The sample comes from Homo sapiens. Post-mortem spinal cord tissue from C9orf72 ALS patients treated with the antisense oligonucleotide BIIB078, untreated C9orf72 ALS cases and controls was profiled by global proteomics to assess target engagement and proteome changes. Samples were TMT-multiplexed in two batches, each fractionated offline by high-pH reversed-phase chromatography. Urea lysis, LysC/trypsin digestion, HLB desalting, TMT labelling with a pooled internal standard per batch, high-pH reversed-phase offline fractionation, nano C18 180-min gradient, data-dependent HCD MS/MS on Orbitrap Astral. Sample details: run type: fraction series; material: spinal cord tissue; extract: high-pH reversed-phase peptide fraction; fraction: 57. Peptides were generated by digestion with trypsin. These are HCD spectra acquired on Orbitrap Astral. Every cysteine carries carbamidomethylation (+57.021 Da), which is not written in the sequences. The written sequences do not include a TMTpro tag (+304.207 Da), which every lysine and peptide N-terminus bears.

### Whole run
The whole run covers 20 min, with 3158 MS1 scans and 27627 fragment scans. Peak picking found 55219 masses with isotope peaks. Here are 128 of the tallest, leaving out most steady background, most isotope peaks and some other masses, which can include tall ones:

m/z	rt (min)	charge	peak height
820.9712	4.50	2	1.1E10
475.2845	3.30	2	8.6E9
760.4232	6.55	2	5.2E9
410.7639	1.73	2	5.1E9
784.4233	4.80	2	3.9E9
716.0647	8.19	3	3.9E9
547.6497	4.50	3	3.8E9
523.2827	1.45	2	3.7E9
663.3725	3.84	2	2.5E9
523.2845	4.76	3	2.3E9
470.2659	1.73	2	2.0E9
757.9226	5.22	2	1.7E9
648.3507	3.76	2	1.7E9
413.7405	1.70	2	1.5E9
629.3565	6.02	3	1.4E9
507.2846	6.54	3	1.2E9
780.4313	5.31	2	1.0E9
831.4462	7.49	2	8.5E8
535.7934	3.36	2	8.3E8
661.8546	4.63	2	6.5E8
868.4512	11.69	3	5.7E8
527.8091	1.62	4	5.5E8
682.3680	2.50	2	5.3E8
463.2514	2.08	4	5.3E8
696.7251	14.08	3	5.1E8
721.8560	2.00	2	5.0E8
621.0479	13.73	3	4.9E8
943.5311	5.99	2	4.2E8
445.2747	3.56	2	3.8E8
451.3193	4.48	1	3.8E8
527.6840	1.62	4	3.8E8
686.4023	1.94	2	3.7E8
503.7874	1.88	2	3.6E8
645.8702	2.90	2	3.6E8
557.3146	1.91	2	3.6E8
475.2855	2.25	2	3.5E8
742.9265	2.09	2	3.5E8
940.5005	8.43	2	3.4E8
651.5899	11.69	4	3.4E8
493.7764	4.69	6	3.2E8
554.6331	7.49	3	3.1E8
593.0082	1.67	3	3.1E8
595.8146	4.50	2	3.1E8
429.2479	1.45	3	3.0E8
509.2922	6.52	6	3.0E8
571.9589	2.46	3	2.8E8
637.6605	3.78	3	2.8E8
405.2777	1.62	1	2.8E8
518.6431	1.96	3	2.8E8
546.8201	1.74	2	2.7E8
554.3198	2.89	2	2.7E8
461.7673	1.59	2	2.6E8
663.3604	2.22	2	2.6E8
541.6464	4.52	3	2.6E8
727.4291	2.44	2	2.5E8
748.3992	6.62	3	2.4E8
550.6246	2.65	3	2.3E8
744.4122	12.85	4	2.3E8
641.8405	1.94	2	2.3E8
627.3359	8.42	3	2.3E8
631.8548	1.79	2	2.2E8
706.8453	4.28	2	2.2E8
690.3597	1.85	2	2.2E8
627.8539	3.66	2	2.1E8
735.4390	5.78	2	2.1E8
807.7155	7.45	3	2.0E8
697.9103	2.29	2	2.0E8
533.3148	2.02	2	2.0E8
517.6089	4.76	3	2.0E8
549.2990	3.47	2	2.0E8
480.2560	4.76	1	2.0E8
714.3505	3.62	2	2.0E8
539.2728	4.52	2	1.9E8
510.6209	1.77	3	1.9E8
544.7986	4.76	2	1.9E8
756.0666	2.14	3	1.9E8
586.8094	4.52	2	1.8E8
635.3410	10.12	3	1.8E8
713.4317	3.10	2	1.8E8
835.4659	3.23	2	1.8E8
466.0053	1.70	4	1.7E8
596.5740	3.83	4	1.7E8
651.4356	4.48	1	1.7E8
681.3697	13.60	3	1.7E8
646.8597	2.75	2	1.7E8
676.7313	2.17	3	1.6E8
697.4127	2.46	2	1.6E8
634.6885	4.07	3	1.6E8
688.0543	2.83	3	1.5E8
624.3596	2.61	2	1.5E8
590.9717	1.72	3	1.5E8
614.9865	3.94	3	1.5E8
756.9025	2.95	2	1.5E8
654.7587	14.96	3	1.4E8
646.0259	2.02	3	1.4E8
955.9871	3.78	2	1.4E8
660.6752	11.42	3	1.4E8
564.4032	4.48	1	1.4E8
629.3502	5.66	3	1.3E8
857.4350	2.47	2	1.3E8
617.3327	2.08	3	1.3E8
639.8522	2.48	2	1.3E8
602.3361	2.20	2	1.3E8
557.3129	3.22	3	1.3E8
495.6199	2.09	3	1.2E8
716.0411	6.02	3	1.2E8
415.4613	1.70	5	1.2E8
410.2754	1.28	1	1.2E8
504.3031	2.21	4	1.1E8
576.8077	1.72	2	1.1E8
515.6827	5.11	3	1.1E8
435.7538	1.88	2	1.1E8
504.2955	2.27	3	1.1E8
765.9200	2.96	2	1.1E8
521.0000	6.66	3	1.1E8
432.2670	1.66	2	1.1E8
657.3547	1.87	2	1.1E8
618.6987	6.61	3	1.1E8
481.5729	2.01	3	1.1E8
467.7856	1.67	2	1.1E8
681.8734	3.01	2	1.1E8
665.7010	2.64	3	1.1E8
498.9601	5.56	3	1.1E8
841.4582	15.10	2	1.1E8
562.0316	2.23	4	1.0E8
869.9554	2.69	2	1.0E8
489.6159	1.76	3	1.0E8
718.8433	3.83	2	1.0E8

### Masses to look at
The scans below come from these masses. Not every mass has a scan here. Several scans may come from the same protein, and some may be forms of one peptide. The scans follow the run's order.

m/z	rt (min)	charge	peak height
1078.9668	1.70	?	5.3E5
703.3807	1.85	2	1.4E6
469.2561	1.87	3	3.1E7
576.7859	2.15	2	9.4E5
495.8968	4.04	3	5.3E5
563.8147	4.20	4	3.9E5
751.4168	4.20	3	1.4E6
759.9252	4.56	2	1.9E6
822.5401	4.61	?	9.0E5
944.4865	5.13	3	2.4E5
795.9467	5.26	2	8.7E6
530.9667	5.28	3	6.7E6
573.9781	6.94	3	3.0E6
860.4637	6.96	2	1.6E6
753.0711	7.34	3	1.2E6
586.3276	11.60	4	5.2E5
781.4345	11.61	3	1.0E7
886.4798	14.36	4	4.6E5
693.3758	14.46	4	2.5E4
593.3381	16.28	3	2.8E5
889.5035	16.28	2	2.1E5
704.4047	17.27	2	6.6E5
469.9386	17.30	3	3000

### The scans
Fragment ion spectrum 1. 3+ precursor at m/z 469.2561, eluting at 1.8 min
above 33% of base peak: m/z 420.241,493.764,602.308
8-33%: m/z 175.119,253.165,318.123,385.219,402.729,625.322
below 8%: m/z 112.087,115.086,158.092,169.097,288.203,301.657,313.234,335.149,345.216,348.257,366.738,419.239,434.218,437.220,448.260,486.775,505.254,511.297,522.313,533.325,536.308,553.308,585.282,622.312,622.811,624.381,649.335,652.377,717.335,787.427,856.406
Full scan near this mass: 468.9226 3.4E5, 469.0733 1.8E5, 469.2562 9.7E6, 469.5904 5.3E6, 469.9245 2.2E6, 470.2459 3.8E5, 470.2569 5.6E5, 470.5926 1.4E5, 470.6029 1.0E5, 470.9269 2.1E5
Sequence: DLRDPAVCR [0.99]
Peaks accounted for:
Imm-R-NH3: 112.087
y1-NH3: 158.092
int(PA): 169.097
y1: 175.119
y5^2+: 301.657
y2-NH3: 318.123
y2: 335.149
b3^2+: 345.216
int(LRD): 385.219
b4^2+: 402.729
b1: 420.241
y3: 434.218
y7^2+: 437.220
b6^2+: 486.775
y8^2+: 493.764
y4: 505.254
b2: 533.325
b7^2+: 536.308
y5-NH3: 585.282
y5: 602.308
y6: 717.335
b4-NH3: 787.427
y7-NH3: 856.406

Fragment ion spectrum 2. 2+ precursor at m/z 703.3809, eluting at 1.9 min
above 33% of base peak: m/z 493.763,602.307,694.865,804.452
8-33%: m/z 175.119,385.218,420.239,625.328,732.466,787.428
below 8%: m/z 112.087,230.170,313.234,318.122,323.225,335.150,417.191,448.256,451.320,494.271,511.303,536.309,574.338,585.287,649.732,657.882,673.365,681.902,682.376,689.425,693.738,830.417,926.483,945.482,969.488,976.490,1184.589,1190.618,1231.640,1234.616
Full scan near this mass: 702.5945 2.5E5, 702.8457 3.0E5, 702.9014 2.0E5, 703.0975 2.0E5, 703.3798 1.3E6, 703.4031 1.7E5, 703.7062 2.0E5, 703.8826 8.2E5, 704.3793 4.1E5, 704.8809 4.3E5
Same neutral mass as scan 1, at another charge and at about the same time. Shared peaks include that scan's b1, b7^2+, y1, y2, y5 and y8^2+.
Sequence: DLRDPAVCR [0.98]
Peaks accounted for:
Imm-R-NH3: 112.087
y1: 175.119
y2-NH3: 318.122
y2: 335.150
int(LRD): 385.218
y3-NH3: 417.191
b1: 420.239
y8^2+: 493.763
b7^2+: 536.309
y5: 602.307
b3: 689.425
p-NH3^2+: 694.865
b4-NH3: 787.428
b4: 804.452
y8-NH3: 969.488
b8: 1231.640

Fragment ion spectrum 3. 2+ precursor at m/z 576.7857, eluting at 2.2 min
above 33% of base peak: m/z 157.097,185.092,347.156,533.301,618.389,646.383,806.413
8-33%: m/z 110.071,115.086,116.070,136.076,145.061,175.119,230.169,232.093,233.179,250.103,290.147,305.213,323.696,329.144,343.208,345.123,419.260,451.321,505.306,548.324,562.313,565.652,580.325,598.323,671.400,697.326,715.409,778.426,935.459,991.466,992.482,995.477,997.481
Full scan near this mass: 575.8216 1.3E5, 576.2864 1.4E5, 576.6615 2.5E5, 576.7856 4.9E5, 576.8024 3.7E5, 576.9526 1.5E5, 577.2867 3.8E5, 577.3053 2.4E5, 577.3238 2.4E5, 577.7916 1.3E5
Sequence: NNLCPSGS [0.99]
Peaks accounted for:
y2-H2O: 145.061
int(PS-CO): 157.097
int(PS): 185.092
y3-H2O: 232.093
y3: 250.103
whole tag: 305.213
y4-H2O: 329.144
int(CPS): 345.123
y4: 347.156
b1: 419.260
a2: 505.306
b2: 533.301
a3: 618.389
b3: 646.383
b4: 806.413

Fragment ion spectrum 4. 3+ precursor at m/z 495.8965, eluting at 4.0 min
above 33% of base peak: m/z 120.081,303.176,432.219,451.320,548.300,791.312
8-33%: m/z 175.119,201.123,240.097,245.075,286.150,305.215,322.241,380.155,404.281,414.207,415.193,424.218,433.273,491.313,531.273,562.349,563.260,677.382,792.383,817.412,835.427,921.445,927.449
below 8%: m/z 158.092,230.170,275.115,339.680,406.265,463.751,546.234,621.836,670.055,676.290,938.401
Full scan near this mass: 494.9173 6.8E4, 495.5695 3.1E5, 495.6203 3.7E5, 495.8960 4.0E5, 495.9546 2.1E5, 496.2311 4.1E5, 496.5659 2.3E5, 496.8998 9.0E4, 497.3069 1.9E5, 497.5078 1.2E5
Sequence: QDFN[Ammonia-loss]MMEQR [0.75]; or other [0.25]
Peaks accounted for:
Imm-F: 120.081
y1-NH3: 158.092
y1: 175.119
y2-NH3: 286.150
y2: 303.176
whole tag: 305.215
y3-H2O: 414.207
y3-NH3: 415.193
y3: 432.219
b1: 433.273
b2-NH3: 531.273
y4-NH3: 546.234
b2: 548.300
y4: 563.260
y5-H2O: 676.290
y6: 791.312
b4: 792.383

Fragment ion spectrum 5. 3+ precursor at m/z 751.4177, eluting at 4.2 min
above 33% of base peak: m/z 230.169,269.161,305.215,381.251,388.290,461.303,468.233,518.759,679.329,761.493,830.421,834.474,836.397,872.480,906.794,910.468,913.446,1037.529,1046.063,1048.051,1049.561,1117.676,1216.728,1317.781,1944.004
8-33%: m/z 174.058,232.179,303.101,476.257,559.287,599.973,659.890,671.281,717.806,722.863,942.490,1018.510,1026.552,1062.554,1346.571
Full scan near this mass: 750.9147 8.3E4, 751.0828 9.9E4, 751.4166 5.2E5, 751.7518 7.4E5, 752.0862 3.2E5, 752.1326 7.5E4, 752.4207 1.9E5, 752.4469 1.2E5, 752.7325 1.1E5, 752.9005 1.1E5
Sequence: GEESEVTVGGLEPGRK [0.90]
Peaks accounted for:
whole tag: 305.215
y4^2+: 381.251
y4: 761.493
b5: 836.397
y14-H2O^2+: 872.480
b7-H2O: 1018.510
y8: 1117.676
y9: 1216.728
y10: 1317.781

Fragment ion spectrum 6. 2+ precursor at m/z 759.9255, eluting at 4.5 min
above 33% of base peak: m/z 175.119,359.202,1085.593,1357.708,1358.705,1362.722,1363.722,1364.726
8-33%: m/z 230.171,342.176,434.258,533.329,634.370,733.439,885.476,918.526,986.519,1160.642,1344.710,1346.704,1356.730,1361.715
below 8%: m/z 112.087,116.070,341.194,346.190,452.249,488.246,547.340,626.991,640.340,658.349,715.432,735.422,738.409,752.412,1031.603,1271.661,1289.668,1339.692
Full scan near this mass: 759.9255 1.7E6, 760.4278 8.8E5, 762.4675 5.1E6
Sequence: EVTVQGLEPSR [0.99]
Peaks accounted for:
Imm-R-NH3: 112.087
y1: 175.119
y3-H2O: 341.194
y3-NH3: 342.176
y3: 359.202
b1: 434.258
y4: 488.246
b2: 533.329
b3: 634.370
y6-H2O: 640.340
y6: 658.349
b4-H2O: 715.432
b4: 733.439
y8: 885.476
b6: 918.526
y9: 986.519
b7: 1031.603
y10: 1085.593
b8: 1160.642

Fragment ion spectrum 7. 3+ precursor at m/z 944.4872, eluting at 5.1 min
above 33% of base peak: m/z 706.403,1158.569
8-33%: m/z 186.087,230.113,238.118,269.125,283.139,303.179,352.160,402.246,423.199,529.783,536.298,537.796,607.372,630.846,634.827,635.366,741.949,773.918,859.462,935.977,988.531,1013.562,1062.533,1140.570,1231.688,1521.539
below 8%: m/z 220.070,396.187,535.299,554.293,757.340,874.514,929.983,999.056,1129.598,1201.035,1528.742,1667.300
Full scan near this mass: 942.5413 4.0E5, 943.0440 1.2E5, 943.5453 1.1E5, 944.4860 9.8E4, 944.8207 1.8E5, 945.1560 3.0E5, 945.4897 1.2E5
Sequence: SGSVAPANSALGQTQPSDQDTLVQR [0.90]
Peaks accounted for:
int(AN): 186.087
int(QT): 230.113
int(PAN): 283.139
y2: 303.179
y3: 402.246
b3: 536.298
int(PANSAL): 554.293
a4: 607.372
b4: 635.366
b5: 706.403
y7: 859.462
b8: 988.531
y10-H2O: 1140.570
y10: 1158.569

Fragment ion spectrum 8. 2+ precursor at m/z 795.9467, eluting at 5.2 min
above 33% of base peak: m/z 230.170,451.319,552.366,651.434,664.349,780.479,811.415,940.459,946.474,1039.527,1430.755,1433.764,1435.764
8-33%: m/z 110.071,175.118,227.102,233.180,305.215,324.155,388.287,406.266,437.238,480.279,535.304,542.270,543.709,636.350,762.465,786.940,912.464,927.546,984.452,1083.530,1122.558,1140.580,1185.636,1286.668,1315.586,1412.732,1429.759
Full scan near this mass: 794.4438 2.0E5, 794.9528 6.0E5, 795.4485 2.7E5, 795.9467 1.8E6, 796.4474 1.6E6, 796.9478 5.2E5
Sequence: TEEFEVTK [0.99]
Peaks accounted for:
whole tag: 305.215
b1: 406.266
y1: 451.319
b2: 535.304
y2: 552.366
a3: 636.350
y3: 651.434
b3: 664.349
y4-H2O: 762.465
y4: 780.479
p-H2O^2+: 786.940
b4: 811.415
a5: 912.464
y5: 927.546
b5: 940.459
b6: 1039.527
b7-H2O: 1122.558
b7: 1140.580
y7: 1185.636

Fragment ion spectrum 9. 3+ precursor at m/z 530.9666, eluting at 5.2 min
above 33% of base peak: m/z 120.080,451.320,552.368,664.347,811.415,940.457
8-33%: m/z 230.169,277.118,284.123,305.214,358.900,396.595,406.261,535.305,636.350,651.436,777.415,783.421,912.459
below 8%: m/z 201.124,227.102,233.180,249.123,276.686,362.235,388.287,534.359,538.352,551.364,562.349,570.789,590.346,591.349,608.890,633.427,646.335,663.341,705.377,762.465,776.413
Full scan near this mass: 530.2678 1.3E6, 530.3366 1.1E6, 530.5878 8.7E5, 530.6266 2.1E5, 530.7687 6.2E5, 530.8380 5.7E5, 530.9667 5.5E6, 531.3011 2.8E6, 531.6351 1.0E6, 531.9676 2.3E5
Same neutral mass as scan 8, in a different charge state and at about the same time. The peaks in common include that scan's b1, b2, b3, b4, b5, y1, y2 and y3.
Sequence: TEEFEVTK [0.99]
Peaks accounted for:
Imm-F: 120.080
int(VT): 201.124
int(EF-CO): 249.123
y2^2+: 276.686
int(EF): 277.118
whole tag: 305.214
b1: 406.261
y1: 451.320
y2-H2O: 534.359
b2: 535.305
y2: 552.368
y3-H2O: 633.427
a3: 636.350
b3-H2O: 646.335
y3: 651.436
b3: 664.347
y4-H2O: 762.465
a4: 783.421
b4: 811.415
a5: 912.459
b5: 940.457

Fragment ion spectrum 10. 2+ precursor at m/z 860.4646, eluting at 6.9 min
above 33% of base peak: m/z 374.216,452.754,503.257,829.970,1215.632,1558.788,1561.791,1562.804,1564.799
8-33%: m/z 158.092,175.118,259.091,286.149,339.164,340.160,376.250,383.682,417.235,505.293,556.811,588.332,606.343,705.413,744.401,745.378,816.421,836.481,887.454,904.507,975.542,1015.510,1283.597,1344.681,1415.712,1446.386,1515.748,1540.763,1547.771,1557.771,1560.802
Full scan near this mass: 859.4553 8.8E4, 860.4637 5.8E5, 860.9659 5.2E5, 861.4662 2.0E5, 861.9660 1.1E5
Sequence: AETVQAALEEAQR [0.99]
Peaks accounted for:
y1-NH3: 158.092
y1: 175.118
int(EE): 259.091
y2-NH3: 286.149
y3: 374.216
b1: 376.250
y4: 503.257
b2: 505.293
b3-H2O: 588.332
b3: 606.343
b4: 705.413
y6: 745.378
y7: 816.421
y8: 887.454
b6: 904.507
b7: 975.542
y9: 1015.510
y11: 1215.632
y12: 1344.681

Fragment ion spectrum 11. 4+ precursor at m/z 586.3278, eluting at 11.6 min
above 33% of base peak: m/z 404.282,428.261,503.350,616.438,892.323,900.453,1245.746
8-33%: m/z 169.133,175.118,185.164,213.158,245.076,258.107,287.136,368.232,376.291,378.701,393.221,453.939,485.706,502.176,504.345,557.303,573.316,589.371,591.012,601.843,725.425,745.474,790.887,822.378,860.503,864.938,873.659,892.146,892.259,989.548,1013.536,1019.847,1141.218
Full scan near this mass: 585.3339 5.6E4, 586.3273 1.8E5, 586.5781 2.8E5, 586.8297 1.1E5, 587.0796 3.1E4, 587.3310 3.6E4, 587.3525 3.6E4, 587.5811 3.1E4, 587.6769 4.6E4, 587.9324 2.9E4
Sequence: VVIEDEQLVLGASQEPVGR [0.99]
Peaks accounted for:
y1: 175.118
int(VI-CO): 185.164
int(VI): 213.158
int(ED): 245.076
int(EQ): 258.107
int(ASQ): 287.136
a1: 376.291
b1: 404.282
y4: 428.261
int(EDEQ): 502.176
b2: 503.350
y5: 557.303
b3: 616.438
b4: 745.474
b5: 860.503
y9: 900.453
b6: 989.548
y10: 1013.536

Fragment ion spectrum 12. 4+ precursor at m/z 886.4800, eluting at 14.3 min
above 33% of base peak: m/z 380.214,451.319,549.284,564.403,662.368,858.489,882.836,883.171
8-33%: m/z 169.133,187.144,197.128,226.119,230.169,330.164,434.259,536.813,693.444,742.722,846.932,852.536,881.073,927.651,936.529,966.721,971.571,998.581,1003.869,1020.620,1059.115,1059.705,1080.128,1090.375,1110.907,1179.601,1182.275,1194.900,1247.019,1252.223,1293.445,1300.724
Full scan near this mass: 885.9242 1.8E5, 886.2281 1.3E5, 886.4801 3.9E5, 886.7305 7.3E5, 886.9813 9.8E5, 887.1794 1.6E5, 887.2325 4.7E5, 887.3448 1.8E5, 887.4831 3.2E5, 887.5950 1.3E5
Sequence: EDLPVITIDPASPQSPESVDLVNEELK [0.90]
Peaks accounted for:
int(PV-CO): 169.133
int(PV): 197.128
int(PQ): 226.119
int(TID): 330.164
b1: 434.259
y1: 451.319
b2: 549.284
y2: 564.403
b3: 662.368
y3: 693.444
b5: 858.489
y5: 936.529
b6: 971.571
y19^2+: 1179.601
b9: 1300.724

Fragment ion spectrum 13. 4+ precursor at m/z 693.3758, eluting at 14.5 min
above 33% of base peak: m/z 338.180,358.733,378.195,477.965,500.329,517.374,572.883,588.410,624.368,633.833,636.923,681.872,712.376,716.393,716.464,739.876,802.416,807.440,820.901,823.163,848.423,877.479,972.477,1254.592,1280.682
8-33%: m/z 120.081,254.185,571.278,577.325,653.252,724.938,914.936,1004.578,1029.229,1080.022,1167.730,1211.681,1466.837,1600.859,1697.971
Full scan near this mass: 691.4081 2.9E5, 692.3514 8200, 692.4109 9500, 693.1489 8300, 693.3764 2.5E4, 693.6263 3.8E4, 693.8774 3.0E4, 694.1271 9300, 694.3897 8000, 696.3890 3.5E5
Sequence: VLAQLLGMVCDVRPQVHPN[Deamidated]YR [0.80]; or other [0.20]
Peaks accounted for:
y2: 338.180
b2: 517.374
b3: 588.410
y10^2+: 633.833
b4: 716.464
y13^2+: 820.901
y15^2+: 914.936

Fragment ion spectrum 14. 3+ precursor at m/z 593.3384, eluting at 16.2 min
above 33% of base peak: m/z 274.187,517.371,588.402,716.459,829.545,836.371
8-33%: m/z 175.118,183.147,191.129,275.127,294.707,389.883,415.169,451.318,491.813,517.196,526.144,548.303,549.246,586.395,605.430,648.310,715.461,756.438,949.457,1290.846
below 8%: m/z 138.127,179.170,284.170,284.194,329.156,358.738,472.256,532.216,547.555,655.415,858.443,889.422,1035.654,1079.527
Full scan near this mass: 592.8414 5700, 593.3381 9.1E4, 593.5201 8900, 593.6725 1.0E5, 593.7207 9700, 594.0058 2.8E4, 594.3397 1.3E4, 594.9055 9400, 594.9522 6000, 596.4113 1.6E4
Sequence: VLAQLLGMVCDVR [0.99]
Peaks accounted for:
y1: 175.118
y2: 274.187
y4^2+: 275.127
int(LLG): 284.194
b2: 517.371
y4-NH3: 532.216
y4: 549.246
b3: 588.402
y5: 648.310
b4: 716.459
b5: 829.545
y7: 836.371
y8: 949.457

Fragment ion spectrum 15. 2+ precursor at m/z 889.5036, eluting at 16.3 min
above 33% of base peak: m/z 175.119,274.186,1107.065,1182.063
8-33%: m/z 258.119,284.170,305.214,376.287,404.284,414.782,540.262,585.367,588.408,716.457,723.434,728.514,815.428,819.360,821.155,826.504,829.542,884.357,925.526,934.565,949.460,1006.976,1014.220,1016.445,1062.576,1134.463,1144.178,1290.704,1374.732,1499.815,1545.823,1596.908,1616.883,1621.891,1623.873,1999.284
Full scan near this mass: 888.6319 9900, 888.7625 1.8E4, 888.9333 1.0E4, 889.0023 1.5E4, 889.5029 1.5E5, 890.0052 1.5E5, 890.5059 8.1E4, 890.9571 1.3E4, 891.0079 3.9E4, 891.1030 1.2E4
Same neutral mass as scan 14, in a different charge state and at about the same time. Recurring here: that scan's b3, b4, b5, y1, y2 and y8.
Sequence: VLAQLLGMVCDVR [0.99]
Peaks accounted for:
y1: 175.119
y2: 274.186
whole tag: 305.214
a1: 376.287
b1: 404.284
b3: 588.408
b4: 716.457
y7-NH3: 819.360
b5: 829.542
y8: 949.460
y12: 1374.732

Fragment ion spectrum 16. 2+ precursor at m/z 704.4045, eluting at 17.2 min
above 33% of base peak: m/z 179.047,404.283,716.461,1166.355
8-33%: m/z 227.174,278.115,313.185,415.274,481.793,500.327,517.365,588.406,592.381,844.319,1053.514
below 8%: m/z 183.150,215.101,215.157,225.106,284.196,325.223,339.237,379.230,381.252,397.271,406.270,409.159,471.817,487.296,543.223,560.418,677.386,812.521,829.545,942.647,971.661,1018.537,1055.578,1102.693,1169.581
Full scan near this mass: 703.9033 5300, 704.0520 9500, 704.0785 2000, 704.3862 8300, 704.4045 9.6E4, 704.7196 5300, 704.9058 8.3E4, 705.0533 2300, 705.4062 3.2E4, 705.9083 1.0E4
Relative to scan 15, this peptide measures about 370.20 Da lighter. Shared peaks include scan 15's b1, b3, b4 and b5.
Sequence: VLAQLLGMVC [0.99]
Peaks accounted for:
y1: 179.047
int(LL): 227.174
y2: 278.115
int(LLG): 284.196
int(LAQ): 313.185
b1: 404.283
y3: 409.159
b2: 517.365
a3: 560.418
b3: 588.406
b4: 716.461
b5-NH3: 812.521
b5: 829.545
b6: 942.647

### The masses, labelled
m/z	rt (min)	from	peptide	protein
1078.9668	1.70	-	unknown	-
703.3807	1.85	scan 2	DLRDPAVCR	LAMB2
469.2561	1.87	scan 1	DLRDPAVCR	LAMB2
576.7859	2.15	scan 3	NNLCPSGS	CD81
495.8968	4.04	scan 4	QDFN[Ammonia-loss]MMEQR (uncertain)	ADD3, if the peptide is right
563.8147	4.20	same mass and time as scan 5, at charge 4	GEESEVTVGGLEPGRK	TNXB
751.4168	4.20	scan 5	GEESEVTVGGLEPGRK	TNXB
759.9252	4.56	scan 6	EVTVQGLEPSR	TNXB
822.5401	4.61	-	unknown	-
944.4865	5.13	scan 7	SGSVAPANSALGQTQPSDQDTLVQR	PDLIM5
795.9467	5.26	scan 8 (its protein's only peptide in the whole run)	TEEFEVTK	MYDGF (rests on one peptide)
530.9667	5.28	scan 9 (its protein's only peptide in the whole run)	TEEFEVTK	MYDGF (rests on one peptide)
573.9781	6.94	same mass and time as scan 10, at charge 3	AETVQAALEEAQR	LAMB2
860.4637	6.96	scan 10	AETVQAALEEAQR	LAMB2
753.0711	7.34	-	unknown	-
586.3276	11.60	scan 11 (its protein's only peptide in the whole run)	VVIEDEQLVLGASQEPVGR	TWF2 (rests on one peptide)
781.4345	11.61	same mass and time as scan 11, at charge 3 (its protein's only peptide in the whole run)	VVIEDEQLVLGASQEPVGR	TWF2 (rests on one peptide)
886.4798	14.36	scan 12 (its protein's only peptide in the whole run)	EDLPVITIDPASPQSPESVDLVNEELK	SLC9A1 (rests on one peptide)
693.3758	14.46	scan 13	VLAQLLGMVCDVRPQVHPN[Deamidated]YR (uncertain)	ATP6V1G2, if the peptide is right
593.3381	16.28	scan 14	VLAQLLGMVCDVR	ATP6V1G2
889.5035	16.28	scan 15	VLAQLLGMVCDVR	ATP6V1G2
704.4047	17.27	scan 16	VLAQLLGMVC	ATP6V1G2
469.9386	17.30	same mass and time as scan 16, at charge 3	VLAQLLGMVC	ATP6V1G2

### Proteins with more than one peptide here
- Scans 1, 2 and 10: 2 peptides of Laminin subunit beta-2 (LAMB2, P55268). These scans cover residues 400-408 and 1604-1616 of its 1798 residues.
- Scans 5 and 6: 2 peptides of Tenascin-X (TNXB, P22105). These scans cover residues 2143-2158 and 3407-3417 of its 4244 residues.
- Scans 14, 15 and 16: 2 peptides of V-type proton ATPase subunit G 2 (ATP6V1G2, O95670). These scans cover residues 95-107 of its 118 residues. Scan 13 may belong here too.